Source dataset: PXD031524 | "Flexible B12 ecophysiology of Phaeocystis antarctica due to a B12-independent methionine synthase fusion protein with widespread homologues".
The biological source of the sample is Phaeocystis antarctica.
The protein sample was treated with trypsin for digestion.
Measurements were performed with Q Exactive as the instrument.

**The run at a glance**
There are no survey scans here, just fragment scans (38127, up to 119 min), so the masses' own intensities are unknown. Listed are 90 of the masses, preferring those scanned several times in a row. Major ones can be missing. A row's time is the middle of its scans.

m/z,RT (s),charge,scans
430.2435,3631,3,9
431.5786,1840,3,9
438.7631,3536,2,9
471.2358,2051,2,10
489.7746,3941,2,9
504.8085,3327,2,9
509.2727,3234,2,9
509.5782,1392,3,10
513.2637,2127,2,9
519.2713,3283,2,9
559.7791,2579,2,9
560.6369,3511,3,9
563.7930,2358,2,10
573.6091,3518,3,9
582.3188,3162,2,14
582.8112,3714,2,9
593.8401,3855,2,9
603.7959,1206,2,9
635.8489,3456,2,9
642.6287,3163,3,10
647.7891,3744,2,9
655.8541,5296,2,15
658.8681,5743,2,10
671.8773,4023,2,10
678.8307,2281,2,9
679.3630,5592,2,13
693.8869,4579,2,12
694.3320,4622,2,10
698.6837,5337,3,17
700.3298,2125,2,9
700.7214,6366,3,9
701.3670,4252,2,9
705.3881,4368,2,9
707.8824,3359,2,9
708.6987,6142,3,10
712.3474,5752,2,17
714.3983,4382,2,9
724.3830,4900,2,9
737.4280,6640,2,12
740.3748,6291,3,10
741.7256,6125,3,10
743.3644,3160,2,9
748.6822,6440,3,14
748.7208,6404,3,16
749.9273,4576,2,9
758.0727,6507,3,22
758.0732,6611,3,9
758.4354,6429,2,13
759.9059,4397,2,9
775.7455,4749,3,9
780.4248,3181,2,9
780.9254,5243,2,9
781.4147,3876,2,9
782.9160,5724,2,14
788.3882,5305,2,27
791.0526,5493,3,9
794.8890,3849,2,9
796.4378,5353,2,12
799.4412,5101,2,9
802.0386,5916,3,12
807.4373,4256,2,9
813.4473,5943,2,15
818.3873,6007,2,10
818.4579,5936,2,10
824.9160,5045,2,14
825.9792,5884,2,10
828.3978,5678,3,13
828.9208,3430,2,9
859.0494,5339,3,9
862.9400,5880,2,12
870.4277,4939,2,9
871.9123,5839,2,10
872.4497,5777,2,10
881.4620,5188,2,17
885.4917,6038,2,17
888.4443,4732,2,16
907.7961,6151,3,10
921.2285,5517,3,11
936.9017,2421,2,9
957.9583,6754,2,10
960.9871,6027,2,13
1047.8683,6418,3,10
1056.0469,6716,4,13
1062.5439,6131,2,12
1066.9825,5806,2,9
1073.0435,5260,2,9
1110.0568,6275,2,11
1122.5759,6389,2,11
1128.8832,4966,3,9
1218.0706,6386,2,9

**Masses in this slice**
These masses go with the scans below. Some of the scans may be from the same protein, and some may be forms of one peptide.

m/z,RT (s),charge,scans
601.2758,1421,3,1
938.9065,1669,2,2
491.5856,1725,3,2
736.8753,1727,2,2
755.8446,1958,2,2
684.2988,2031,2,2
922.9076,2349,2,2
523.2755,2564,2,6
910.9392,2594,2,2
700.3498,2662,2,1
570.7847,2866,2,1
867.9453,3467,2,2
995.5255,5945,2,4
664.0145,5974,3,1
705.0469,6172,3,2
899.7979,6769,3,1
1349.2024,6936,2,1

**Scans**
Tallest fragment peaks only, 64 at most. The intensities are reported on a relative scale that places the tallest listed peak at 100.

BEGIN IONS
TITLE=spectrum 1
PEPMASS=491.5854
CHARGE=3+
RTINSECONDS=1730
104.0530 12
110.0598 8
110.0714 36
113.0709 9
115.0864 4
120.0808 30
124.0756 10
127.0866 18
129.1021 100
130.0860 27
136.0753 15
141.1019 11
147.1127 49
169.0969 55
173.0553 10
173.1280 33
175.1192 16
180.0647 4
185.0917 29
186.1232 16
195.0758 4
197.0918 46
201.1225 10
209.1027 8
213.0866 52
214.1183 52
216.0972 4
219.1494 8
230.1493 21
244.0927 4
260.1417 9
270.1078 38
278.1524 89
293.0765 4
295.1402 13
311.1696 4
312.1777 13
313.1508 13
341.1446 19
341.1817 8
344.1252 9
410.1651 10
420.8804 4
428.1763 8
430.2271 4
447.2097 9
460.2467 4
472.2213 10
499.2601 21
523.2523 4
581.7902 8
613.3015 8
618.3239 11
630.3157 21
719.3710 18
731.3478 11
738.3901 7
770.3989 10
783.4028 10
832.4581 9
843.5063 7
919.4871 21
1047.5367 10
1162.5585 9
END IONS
Peptide candidates:
- VNPDGASLTKPDMK [0.99]
From: Uncharacterized protein (PANT1444_LOCUS7932, A0A7S0HI29)
Labelled peaks:
ion	m/z
y1-18	129.1021
y2	278.1524
b2	214.1183
y1	147.1127
y3(2+)	197.0918
int(PDG)	270.1078
y1-17	130.0860
y12(2+)	630.3157
y8	919.4871
int(PDGA)	341.1446
y6	719.3710
a2	186.1232
M immonium	104.0530
y5	618.3239
y10	1047.5367
y4-18	472.2213
y11	1162.5585
int(PDM)	344.1252
y7	832.4581
y2-18	260.1417
y11(2+)	581.7902
int(PDGAS)	428.1763
int(KPD)	341.1817
int(GAS)	216.0972
b3	311.1696
y8(2+)	460.2467
int(DGA)	244.0927

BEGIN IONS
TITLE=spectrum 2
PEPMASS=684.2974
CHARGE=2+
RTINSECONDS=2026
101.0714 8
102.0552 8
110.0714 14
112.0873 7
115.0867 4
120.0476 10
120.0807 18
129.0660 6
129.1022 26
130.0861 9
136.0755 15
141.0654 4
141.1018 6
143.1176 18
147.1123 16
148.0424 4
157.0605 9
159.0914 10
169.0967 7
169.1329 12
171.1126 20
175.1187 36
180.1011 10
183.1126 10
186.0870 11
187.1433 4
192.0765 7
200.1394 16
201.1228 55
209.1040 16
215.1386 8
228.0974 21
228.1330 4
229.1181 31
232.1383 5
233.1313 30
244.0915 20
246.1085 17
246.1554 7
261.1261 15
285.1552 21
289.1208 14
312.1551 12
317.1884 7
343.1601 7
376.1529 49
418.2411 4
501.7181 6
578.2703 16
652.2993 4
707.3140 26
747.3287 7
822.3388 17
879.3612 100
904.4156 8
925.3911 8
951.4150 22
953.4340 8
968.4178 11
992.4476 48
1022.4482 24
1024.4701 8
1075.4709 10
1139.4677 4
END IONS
Peptide candidates:
- DIM[Oxidation]IGDEC[Carbamidomethyl]TAAR [0.99]
From: Actin-related protein 2 (PANT1444_LOCUS11804, A0A7S0ES19)
Labelled peaks:
ion	m/z
y8	879.3612
a2	201.1228
b3	376.1529
y9	992.4476
y1	175.1187
b2	229.1181
int(IM[Oxidation]-28)	233.1313
y6	707.3140
int(IG)	171.1126
int(IG-28)	143.1176
y7	822.3388
y5	578.2703
int(IM[Oxidation])	261.1261
b3-64	312.1551
E immonium	102.0552
y2	246.1554
R-17 immonium	112.0873
precursor-64(2+)	652.2993
y4	418.2411

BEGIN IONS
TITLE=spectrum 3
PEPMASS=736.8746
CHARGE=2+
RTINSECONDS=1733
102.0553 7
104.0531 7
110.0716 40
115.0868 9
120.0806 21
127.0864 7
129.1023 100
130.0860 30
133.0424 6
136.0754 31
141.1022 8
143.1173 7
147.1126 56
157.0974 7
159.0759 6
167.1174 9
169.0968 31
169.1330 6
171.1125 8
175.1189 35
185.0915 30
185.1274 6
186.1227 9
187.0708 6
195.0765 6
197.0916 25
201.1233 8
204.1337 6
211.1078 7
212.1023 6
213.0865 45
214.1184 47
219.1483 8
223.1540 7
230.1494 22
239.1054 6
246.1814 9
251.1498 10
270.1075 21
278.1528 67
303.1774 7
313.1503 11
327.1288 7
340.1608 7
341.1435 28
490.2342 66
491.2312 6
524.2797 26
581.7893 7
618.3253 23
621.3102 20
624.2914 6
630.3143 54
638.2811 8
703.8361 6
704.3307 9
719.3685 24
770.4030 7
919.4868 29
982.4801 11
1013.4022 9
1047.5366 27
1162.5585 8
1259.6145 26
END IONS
The same neutral mass as scan 1, in a different charge state and at about the same time. Shared peaks include that scan's y2, y5, y6, y8, y10, y11, y11(2+) and y12(2+).
Peptide candidates:
- VNPDGASLTKPDMK [0.99]
From: Uncharacterized protein (PANT1444_LOCUS7932, A0A7S0HI29)
Labelled peaks:
ion	m/z
y1-18	129.1023
y2	278.1528
y4	490.2342
y1	147.1126
y12(2+)	630.3143
b2	214.1184
int(PD)	213.0865
int(PD-28)	185.0915
y1-17	130.0860
y8	919.4868
int(PDGA)	341.1435
y10	1047.5366
y12	1259.6145
y10(2+)	524.2797
b2-17	197.0916
y6	719.3685
y5	618.3253
int(TK)	230.1494
int(PDG)	270.1075
y12-18(2+)	621.3102
a2	186.1227
int(SL)	201.1233
y11	1162.5585
M immonium	104.0531
y11(2+)	581.7893
int(NPD)	327.1288
int(AS)	159.0759
int(NP)	212.1023

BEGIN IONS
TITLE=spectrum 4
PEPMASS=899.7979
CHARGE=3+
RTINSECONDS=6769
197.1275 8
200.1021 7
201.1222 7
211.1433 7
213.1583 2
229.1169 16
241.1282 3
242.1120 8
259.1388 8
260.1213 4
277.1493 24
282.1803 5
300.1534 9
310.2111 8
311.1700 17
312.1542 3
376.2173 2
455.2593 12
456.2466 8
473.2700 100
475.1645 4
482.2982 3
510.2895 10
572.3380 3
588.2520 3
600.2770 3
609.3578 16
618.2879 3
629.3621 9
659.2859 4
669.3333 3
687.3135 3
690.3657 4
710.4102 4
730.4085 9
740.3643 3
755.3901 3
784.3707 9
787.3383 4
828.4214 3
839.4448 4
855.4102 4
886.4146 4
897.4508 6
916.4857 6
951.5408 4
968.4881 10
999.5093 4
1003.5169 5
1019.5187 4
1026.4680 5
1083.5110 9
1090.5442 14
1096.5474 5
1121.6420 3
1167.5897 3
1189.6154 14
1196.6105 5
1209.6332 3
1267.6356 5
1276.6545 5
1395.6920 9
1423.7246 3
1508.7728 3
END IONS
Peptide candidates: no confident match

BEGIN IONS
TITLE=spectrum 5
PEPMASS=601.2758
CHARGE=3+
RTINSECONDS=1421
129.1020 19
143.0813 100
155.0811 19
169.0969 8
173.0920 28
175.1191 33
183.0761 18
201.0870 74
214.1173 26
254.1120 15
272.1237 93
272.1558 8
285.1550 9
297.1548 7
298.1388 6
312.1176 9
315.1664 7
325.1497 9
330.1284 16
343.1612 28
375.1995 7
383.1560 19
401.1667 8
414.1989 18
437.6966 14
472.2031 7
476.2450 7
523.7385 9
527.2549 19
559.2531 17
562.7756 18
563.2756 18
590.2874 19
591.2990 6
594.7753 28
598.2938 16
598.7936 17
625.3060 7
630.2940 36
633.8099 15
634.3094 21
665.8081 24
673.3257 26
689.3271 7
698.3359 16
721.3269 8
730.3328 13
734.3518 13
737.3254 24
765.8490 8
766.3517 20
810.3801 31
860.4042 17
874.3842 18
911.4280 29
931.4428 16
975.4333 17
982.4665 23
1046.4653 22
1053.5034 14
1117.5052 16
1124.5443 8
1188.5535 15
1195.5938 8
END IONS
Peptide candidates:
- AAEAEAAAAATHM[Oxidation]NTAER [0.99]
From: Uncharacterized protein (PANT1444_LOCUS14093, A0A7S0EY46)
Labelled peaks:
ion	m/z
b2	143.0813
b3	272.1237
int(AE)	201.0870
y12(2+)	630.2940
y1	175.1191
y7-64	810.3801
y8-64	911.4280
b4	343.1612
y11(2+)	594.7753
int(AT)	173.0920
int(AAA)	214.1173
y6-64	673.3257
y6	737.3254
y13(2+)	665.8081
y9-64	982.4665
y9	1046.4653
y13-64(2+) 13C	634.3094
y10-64(2+)	527.2549
int(AT-18)	155.0811
y5	590.2874
int(AE-18)	183.0761
y11-64(2+) 13C	563.2756
y11-64(2+)	562.7756
y7	874.3842
y12-64(2+) 13C	598.7936
y8	975.4333
y10(2+)	559.2531
y10	1117.5052
int(EAE)	330.1284
y14-64(2+)	698.3359
y12-64(2+)	598.2938
y13-64(2+)	633.8099
y11	1188.5535
b3-18	254.1120
y7(2+)	437.6966
y10-64	1053.5034
y14(2+)	730.3328
int(EAE-18)	312.1176
int(AAAA)	285.1550
b4-18	325.1497
y9(2+)	523.7385
y11-64	1124.5443
y15(2+)	765.8490
y14-18(2+)	721.3269
int(AEAE)	401.1667
b5	472.2031
y3	375.1995
a4	315.1664
y4	476.2450

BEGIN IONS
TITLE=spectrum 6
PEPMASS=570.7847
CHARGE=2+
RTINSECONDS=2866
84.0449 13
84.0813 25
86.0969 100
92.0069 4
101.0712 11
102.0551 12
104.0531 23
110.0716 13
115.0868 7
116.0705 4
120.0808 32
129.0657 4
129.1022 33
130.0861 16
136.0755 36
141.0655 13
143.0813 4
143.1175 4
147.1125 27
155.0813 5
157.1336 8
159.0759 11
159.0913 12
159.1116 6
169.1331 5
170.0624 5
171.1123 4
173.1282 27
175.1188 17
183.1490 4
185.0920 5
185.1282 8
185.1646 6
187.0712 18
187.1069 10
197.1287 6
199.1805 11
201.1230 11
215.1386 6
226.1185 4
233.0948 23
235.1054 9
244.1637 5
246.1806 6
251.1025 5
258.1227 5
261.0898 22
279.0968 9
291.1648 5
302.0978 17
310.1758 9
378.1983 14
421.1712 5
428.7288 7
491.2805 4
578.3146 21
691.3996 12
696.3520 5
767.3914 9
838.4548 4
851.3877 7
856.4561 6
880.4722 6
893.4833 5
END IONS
Peptide candidates:
- MEIAGDTLYK [0.90]
From: Pyruvate dehydrogenase E1 component subunit alpha (PANT1444_LOCUS20890, A0A7S0NG95)
Labelled peaks:
ion	m/z
L/I immonium	86.0969
Y immonium	136.0755
y1-18	129.1022
y1	147.1125
K-17 immonium	84.0813
M immonium	104.0531
a2	233.0948
b2	261.0898
y1-17	130.0861
E-18 immonium	84.0449
E immonium	102.0551
y7	767.3914
y2	310.1758
y8	880.4722
y6	696.3520
Apparently also in the isolation window: ADDFISISGSK/2 at m/z 570.28, with b2 187.0712, y3 291.1648, b3 302.0978, y4 378.1983, y5 491.2805, y6 578.3146, y7 691.3996

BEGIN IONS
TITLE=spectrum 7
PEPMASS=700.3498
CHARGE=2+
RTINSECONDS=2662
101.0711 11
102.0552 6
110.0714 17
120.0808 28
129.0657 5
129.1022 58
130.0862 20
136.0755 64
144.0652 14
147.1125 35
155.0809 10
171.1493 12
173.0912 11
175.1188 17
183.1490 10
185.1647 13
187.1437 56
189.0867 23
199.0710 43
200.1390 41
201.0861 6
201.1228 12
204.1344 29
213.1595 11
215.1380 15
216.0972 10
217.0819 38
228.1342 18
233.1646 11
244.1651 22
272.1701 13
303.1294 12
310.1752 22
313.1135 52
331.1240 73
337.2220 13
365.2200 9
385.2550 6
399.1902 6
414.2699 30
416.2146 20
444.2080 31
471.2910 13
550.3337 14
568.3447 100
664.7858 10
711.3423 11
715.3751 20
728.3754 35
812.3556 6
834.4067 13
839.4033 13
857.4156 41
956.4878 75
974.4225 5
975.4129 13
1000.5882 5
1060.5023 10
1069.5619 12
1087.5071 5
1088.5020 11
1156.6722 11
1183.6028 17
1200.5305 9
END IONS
Peptide candidates:
- DTNIVEC[Carbamidomethyl]PGPLGK [0.99]
From: Chloroplast light harvesting protein (PANT1444_LOCUS8751, A0A7S0EKQ4)
Labelled peaks:
ion	m/z
y6	568.3447
y9	956.4878
b3	331.1240
y1-18	129.1022
b3-18	313.1135
b2-18	199.0710
int(NI-28)	200.1390
y8	857.4156
b2	217.0819
y1	147.1125
y7	728.3754
b4	444.2080
y4	414.2699
y2	204.1344
a2	189.0867
y1-17	130.0862
a4	416.2146
int(NI)	228.1342
y11	1183.6028
int(IV-28)	185.1647
y8-18	839.4033
y5	471.2910
y10	1069.5619
a3	303.1294
y7-17	711.3423
int(IV)	213.1595
int(PG)	155.0809
int(TN)	216.0972
int(PGPL)	365.2200
E immonium	102.0552

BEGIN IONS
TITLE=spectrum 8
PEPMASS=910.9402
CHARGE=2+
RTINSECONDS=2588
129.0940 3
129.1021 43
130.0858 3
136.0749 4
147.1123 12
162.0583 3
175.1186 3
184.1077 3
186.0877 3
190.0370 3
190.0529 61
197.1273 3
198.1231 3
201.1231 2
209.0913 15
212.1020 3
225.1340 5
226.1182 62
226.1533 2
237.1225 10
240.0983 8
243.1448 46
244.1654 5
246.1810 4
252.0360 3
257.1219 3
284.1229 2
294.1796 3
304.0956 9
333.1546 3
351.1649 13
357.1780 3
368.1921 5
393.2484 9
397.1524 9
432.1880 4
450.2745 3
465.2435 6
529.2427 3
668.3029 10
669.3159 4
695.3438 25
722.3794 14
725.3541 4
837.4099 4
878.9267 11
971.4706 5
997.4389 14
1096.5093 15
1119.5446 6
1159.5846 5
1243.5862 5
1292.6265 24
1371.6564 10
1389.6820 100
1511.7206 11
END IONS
Peptide candidates:
- [Acetyl]-M[Oxidation]NKPPVVC[Carbamidomethyl]DNGTGFVK [0.99]
From: Actin-related protein 2 (PANT1444_LOCUS11804, A0A7S0ES19)
Labelled peaks:
ion	m/z
y13	1389.6820
b1	190.0529
int(NK)	243.1448
y1-18	129.1021
y13(2+)	695.3438
y12	1292.6265
y10	1096.5093
y9	997.4389
y7	722.3794
y1	147.1123
int(PPVVC[Carbamidomethyl]D)	668.3029
b2	304.0956
y3	393.2484
b2-64	240.0983
b4-64	465.2435
b3-64	368.1921
b3	432.1880
y2	246.1810
y8	837.4099
y1-17	130.0858
b4	529.2427
y4	450.2745
a1	162.0583
int(PPV)	294.1796
int(PV)	197.1273
int(KP)	226.1533

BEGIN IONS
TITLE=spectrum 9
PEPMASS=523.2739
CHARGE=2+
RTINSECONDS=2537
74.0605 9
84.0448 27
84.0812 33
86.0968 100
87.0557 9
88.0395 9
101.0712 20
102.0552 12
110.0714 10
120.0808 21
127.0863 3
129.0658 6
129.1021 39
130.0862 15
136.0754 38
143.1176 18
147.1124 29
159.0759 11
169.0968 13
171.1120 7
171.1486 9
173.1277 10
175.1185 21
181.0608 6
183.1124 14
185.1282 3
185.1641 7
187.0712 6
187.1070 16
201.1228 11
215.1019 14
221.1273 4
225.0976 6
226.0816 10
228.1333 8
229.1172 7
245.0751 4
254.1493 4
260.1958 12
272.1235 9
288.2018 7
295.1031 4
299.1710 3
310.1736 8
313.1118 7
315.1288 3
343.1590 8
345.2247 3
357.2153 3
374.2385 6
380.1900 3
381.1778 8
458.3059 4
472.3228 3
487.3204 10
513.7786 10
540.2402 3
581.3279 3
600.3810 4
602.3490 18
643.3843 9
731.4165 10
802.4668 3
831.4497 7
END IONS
Peptide candidates:
- VDGMNALAVR [0.90]
From: Pyruvate dehydrogenase E1 component subunit alpha (PANT1444_LOCUS20890, A0A7S0NG95)
Labelled peaks:
ion	m/z
L/I immonium	86.0968
y1	175.1185
a2	187.1070
b2	215.1019
y6	643.3843
b3	272.1235
D immonium	88.0395
N immonium	87.0557
y8	831.4497
y4	458.3059
y3	345.2247
int(NAL)	299.1710
Apparently also in the isolation window: DAQMQLLAR/2 at m/z 523.27, with b2 187.0712, b3 315.1288, y4 472.3228, y5 600.3810, y6 731.4165

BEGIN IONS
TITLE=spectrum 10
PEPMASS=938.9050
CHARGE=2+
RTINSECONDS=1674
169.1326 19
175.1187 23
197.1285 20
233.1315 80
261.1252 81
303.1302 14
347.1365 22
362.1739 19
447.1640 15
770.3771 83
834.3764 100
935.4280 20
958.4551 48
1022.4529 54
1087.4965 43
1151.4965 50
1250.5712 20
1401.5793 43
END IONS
Peptide candidates:
- M[Oxidation]LTNSYESTPSQEAM[Oxidation]R [0.99]
From: Cell division cycle 5-like protein (PANT1444_LOCUS19370, A0A7S0I1J8)
Labelled peaks:
ion	m/z
y7	834.3764
y7-64	770.3771
b2	261.1252
a2	233.1315
y9	1022.4529
y10	1151.4965
y9-64	958.4551
y12	1401.5793
y10-64	1087.4965
y1	175.1187
b2-64	197.1285
y8	935.4280
b3	362.1739
int(TNS)	303.1302

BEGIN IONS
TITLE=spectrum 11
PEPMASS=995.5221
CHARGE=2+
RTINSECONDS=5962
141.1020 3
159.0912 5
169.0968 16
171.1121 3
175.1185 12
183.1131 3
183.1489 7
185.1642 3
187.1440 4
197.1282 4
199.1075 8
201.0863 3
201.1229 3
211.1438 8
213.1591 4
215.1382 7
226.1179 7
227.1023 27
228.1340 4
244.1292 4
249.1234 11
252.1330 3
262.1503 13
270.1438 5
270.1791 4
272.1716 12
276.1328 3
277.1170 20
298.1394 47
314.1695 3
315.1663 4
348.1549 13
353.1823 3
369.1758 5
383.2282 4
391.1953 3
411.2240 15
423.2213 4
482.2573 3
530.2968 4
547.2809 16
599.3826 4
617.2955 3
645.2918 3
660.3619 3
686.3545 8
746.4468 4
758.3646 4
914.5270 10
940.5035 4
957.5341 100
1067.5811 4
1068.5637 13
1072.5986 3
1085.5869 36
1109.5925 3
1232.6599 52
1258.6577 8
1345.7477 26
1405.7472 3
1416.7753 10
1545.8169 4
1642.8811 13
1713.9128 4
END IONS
Peptide candidates:
- FEAPEALFQPSLIGVESR [0.99]
From: Actin-related protein 2 (PANT1444_LOCUS11804, A0A7S0ES19)
Labelled peaks:
ion	m/z
y9	957.5341
y11	1232.6599
int(EAP)	298.1394
y10	1085.5869
int(PE)	227.1023
y12	1345.7477
b2	277.1170
y5	547.2809
int(AP)	169.0968
int(PEAL)	411.2240
b3	348.1549
y15	1642.8811
y10-17	1068.5637
y2	262.1503
y1	175.1185
a2	249.1234
y13	1416.7753
int(PE-28)	199.1075
int(QP)	226.1179
int(APEA)	369.1758
y9-17	940.5035
y16	1713.9128
int(IGV)	270.1791
y10-18	1067.5811
b7	758.3646
y14	1545.8169
int(AP-28)	141.1020
int(SL)	201.1229
int(FQ)	276.1328
y6	660.3619
int(EA)	201.0863
int(EAL)	314.1695
b6	645.2918
int(SL-18)	183.1131
y3	391.1953
int(IG)	171.1121
a6	617.2955

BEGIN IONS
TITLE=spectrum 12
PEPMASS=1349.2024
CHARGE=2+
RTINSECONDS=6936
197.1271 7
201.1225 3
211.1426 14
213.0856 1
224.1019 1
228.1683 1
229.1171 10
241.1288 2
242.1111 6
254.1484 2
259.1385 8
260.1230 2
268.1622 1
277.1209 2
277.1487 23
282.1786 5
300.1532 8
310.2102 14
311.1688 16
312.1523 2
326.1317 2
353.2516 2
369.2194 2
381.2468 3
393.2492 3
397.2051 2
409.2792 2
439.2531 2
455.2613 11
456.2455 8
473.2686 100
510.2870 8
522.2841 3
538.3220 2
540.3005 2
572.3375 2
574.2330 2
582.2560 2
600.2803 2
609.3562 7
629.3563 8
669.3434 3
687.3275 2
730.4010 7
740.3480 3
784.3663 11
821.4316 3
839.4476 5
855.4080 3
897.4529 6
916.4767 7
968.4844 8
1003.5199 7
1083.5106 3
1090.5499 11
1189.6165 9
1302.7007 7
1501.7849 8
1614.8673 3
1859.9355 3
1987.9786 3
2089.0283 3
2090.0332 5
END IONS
Peptide candidates:
- VEAPIVTEEDIAQIVSSWTGVP[Oxidation]VNK [0.30]
From: Clp protease ATP binding subunit (clpC, G9FI96), if the peptide is right
Labelled peaks:
ion	m/z
y4	473.2686
int(PI)	211.1426
int(PIV)	310.2102
y10	1090.5499
y4-18	455.2613
b2	229.1171
y11	1189.6165
b5	510.2870
b3	300.1532
y14	1501.7849
y6	629.3563
b9	968.4844
y4-17	456.2455
y7	730.4010
b6	609.3562
y12	1302.7007
y9	1003.5199
y8	916.4767
y19 13C	2090.0332
b8	839.4476
int(API)	282.1786
y19	2089.0283
b10	1083.5106
a2	201.1225
y18	1987.9786
y15	1614.8673
int(APIV)	381.2468
int(PIVTEE)	669.3434
b8-18	821.4316
y5	572.3375
b4	397.2051
int(PIVTE)	540.3005

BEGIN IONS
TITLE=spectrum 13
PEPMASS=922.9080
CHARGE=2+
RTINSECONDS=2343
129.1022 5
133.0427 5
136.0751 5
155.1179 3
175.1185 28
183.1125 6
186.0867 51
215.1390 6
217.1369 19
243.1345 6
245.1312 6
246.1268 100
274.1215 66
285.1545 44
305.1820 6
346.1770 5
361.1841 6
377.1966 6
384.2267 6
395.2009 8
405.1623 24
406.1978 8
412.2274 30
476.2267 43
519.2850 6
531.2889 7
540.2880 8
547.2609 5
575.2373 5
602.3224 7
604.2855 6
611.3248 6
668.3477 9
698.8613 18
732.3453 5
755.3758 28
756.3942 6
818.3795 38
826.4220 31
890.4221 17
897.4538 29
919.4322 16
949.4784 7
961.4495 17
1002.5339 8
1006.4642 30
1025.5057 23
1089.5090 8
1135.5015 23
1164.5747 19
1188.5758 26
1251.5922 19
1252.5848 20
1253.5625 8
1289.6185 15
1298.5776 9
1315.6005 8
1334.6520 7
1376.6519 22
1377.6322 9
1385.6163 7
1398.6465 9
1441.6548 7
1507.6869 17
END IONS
Peptide candidates:
- MLTNSYESTPSQEAMR [0.99]
From: Cell division cycle 5-like protein (PANT1444_LOCUS19370, A0A7S0I1J8)
Labelled peaks:
ion	m/z
y7	818.3795
y9	1006.4642
y1	175.1185
y10	1135.5015
a2	217.1369
y8	919.4322
y11	1298.5776
y12	1385.6163
b2	245.1312
y3	377.1966
Y immonium	136.0751
b3	346.1770
b5	547.2609

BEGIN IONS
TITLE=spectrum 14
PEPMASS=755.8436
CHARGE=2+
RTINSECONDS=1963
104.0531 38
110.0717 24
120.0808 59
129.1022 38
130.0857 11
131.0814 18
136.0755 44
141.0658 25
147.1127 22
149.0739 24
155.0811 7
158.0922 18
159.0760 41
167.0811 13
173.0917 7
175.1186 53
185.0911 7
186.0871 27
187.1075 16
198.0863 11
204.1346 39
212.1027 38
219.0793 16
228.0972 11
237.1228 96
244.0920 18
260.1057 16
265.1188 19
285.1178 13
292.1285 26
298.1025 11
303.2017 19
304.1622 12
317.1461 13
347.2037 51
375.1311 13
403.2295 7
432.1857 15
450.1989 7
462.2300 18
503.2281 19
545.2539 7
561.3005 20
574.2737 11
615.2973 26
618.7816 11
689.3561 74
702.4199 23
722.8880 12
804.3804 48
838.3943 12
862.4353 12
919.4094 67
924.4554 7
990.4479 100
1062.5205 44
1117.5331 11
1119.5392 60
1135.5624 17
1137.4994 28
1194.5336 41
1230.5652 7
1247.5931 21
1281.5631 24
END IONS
Peptide candidates:
- ASASGFADDGAVDATR [0.99]
From: Cell division cycle 5-like protein (PANT1444_LOCUS19370, A0A7S0I1J8)
Labelled peaks:
ion	m/z
y10	990.4479
y7	689.3561
y9	919.4094
F immonium	120.0808
y1	175.1186
y3	347.2037
y8	804.3804
b2	159.0760
y12	1194.5336
b3-18	212.1027
int(SGF)	292.1285
b2-18	141.0658
y13	1281.5631
y5	561.3005
b6-18	503.2281
y1-17	158.0922
int(DGA)	244.0920
a2	131.0814
y4	462.2300
b4	317.1461
int(AT)	173.0917
int(AT-18)	155.0811

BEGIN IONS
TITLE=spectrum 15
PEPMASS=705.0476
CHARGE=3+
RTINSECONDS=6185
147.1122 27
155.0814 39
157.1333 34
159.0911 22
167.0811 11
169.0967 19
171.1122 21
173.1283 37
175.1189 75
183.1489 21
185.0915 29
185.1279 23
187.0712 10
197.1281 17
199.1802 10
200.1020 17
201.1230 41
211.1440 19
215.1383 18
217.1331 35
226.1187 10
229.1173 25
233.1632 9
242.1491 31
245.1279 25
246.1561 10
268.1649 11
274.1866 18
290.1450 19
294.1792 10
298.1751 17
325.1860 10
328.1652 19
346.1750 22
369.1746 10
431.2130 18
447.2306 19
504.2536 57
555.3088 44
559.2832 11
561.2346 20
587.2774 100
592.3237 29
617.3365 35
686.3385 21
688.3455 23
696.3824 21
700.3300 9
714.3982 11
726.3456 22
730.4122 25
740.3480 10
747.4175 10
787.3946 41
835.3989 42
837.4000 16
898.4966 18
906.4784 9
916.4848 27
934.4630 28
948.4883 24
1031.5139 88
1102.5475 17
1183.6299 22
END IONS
Peptide candidates:
- TVAAM[Oxidation]DLLVPGIGELIGGSQR [0.90]
From: asparagine--tRNA ligase (PANT1444_LOCUS1679, A0A7S0DYW5)
Labelled peaks:
ion	m/z
y1	175.1189
y5	504.2536
b2	201.1230
a2	173.1283
y6	617.3365
int(VAA)	242.1491
y12(2+)	592.3237
y9	916.4848
y4	447.2306
int(PGI)	268.1649
b4-18	325.1860
b7-18	700.3300

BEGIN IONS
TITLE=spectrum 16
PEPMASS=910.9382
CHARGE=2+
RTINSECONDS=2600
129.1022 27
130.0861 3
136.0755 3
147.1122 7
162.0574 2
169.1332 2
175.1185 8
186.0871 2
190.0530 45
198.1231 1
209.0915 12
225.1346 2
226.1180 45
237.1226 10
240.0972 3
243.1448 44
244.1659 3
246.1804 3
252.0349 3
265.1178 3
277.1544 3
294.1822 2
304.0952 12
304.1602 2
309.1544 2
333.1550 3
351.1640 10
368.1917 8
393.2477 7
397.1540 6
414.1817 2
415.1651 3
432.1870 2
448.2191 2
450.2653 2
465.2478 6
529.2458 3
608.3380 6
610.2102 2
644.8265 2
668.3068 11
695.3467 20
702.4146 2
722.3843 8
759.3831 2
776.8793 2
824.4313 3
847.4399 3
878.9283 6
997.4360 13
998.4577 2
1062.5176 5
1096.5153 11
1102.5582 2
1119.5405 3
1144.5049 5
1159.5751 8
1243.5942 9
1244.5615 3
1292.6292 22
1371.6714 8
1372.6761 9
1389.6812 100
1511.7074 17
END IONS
The same precursor as scan 8 and at about the same time. Shared peaks include that scan's y3, y4, y7, y9, y10, y12, y13 and y13(2+).
Peptide candidates:
- [Acetyl]-M[Oxidation]NKPPVVC[Carbamidomethyl]DNGTGFVK [0.99]
From: Actin-related protein 2 (PANT1444_LOCUS11804, A0A7S0ES19)
Labelled peaks:
ion	m/z
y13	1389.6812
b1	190.0530
int(NK)	243.1448
y1-18	129.1022
y12	1292.6292
y13(2+)	695.3467
y9	997.4360
b2	304.0952
y10	1096.5153
int(PPVVC[Carbamidomethyl]D)	668.3068
y13-18 13C	1372.6761
y7	722.3843
y13-18	1371.6714
b3-64	368.1917
y3	393.2477
y1	147.1122
b4-64	465.2478
y6	608.3380
b2-64	240.0972
b3-17	415.1651
b7	824.4313
y1-17	130.0861
b4	529.2458
y2	246.1804
b3	432.1870
int(PPV)	294.1822
y14(2+)	759.3831
b3-18	414.1817
y4	450.2653
a1	162.0574

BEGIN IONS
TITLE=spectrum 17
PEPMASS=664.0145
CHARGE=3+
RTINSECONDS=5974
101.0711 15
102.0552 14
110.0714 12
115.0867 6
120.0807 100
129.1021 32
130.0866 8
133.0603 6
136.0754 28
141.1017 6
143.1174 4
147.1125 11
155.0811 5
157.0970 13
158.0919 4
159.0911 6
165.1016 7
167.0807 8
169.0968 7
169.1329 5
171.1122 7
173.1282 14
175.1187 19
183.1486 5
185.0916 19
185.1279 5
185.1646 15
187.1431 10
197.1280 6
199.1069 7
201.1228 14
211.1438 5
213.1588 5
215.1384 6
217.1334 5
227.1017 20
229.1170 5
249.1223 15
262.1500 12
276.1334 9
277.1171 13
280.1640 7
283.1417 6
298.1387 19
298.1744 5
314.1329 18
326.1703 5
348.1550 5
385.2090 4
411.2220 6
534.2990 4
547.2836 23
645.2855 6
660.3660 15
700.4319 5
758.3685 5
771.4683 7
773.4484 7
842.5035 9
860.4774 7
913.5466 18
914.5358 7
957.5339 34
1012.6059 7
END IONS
The same neutral mass as scan 11, at another charge and at about the same time. Shared peaks include that scan's b3, b6, b7, y1, y2, y5, y6 and y9.
Peptide candidates:
- FEAPEALFQPSLIGVESR [0.99]
From: Actin-related protein 2 (PANT1444_LOCUS11804, A0A7S0ES19)
Labelled peaks:
ion	m/z
F immonium	120.0807
y9	957.5339
y5	547.2836
int(EAP)	298.1387
y1	175.1187
Q immonium	101.0711
a2	249.1223
y6	660.3660
E immonium	102.0552
b2	277.1171
y2	262.1500
y8	860.4774
y7	773.4484
int(PSL-18)	280.1640
b6	645.2855
int(PEAL)	411.2220
b7	758.3685
int(PSL)	298.1744
b3	348.1550
y10-18(2+)	534.2990
y1-17	158.0919

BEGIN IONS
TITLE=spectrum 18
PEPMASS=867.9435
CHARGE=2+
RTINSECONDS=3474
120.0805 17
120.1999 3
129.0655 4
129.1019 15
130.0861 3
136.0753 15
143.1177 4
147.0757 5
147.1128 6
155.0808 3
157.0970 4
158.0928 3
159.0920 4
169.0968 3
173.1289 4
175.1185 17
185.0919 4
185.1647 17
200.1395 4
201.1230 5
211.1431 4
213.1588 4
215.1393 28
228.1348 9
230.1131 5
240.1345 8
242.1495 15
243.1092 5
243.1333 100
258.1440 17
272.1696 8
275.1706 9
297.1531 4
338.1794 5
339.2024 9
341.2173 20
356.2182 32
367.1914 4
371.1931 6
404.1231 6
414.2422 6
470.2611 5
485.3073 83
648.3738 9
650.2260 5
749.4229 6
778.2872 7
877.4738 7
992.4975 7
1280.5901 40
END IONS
Peptide candidates:
- IELVGAC[Carbamidomethyl]DGATYPIQK [0.99]
From: asparagine--tRNA ligase (PANT1444_LOCUS1679, A0A7S0DYW5)
Labelled peaks:
ion	m/z
b2	243.1333
y4	485.3073
y12	1280.5901
b3	356.2182
a2	215.1393
int(LVGA)	341.2173
y2-17	258.1440
int(LV-28)	185.1647
int(IQ)	242.1495
y1-18	129.1019
Y immonium	136.0753
y2	275.1706
int(PIQ)	339.2024
int(VGA)	228.1348
y5	648.3738
y8	877.4738
y9	992.4975
y1	147.1128
y6	749.4229
int(GAC[Carbamidomethyl]D)	404.1231
int(GAT)	230.1131
int(GA)	129.0655
int(VG)	157.0970
int(LV)	213.1588
int(PI)	211.1431
y1-17	130.0861

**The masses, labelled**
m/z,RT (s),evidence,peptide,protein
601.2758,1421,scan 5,AAEAEAAAAATHM[Oxidation]NTAER,Uncharacterized protein (A0A7S0EY46)
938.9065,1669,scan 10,M[Oxidation]LTNSYESTPSQEAM[Oxidation]R,Cell division cycle 5-like protein (A0A7S0I1J8)
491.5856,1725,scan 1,VNPDGASLTKPDMK,Uncharacterized protein (A0A7S0HI29)
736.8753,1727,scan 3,VNPDGASLTKPDMK,Uncharacterized protein (A0A7S0HI29)
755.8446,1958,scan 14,ASASGFADDGAVDATR,Cell division cycle 5-like protein (A0A7S0I1J8)
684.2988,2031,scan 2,DIM[Oxidation]IGDEC[Carbamidomethyl]TAAR,Actin-related protein 2 (A0A7S0ES19)
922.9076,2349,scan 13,MLTNSYESTPSQEAMR,Cell division cycle 5-like protein (A0A7S0I1J8)
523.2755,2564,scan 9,VDGMNALAVR,Pyruvate dehydrogenase E1 component subunit alpha (A0A7S0NG95)
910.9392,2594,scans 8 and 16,[Acetyl]-M[Oxidation]NKPPVVC[Carbamidomethyl]DNGTGFVK,Actin-related protein 2 (A0A7S0ES19)
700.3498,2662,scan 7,DTNIVEC[Carbamidomethyl]PGPLGK,Chloroplast light harvesting protein (A0A7S0EKQ4)
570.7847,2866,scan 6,MEIAGDTLYK,Pyruvate dehydrogenase E1 component subunit alpha (A0A7S0NG95)
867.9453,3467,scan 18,IELVGAC[Carbamidomethyl]DGATYPIQK,asparagine--tRNA ligase (A0A7S0DYW5)
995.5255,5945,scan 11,FEAPEALFQPSLIGVESR,Actin-related protein 2 (A0A7S0ES19)
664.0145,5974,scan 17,FEAPEALFQPSLIGVESR,Actin-related protein 2 (A0A7S0ES19)
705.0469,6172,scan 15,TVAAM[Oxidation]DLLVPGIGELIGGSQR,asparagine--tRNA ligase (A0A7S0DYW5)
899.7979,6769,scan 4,unknown,-
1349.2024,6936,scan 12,VEAPIVTEEDIAQIVSSWTGVP[Oxidation]VNK (only a guess),"clpC, if the peptide is right"

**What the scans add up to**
- Scans 2, 8, 11, 16 and 17: 3 peptides of Actin-related protein 2 (PANT1444_LOCUS11804, A0A7S0ES19). These scans cover residues 1-16, 51-62 and 255-272 of its 386 residues.
- Scans 6 and 9: 2 peptides of Pyruvate dehydrogenase E1 component subunit alpha (PANT1444_LOCUS20890, A0A7S0NG95). These scans cover residues 71-80 and 253-262 of its 397 residues.
- Scans 10, 13 and 14: 2 peptides of Cell division cycle 5-like protein (PANT1444_LOCUS19370, A0A7S0I1J8). These scans cover residues 320-351 of its 436 residues.
- Scans 15 and 18: 2 peptides of asparagine--tRNA ligase (PANT1444_LOCUS1679, A0A7S0DYW5). These scans cover residues 133-148 and 418-438 of its 508 residues.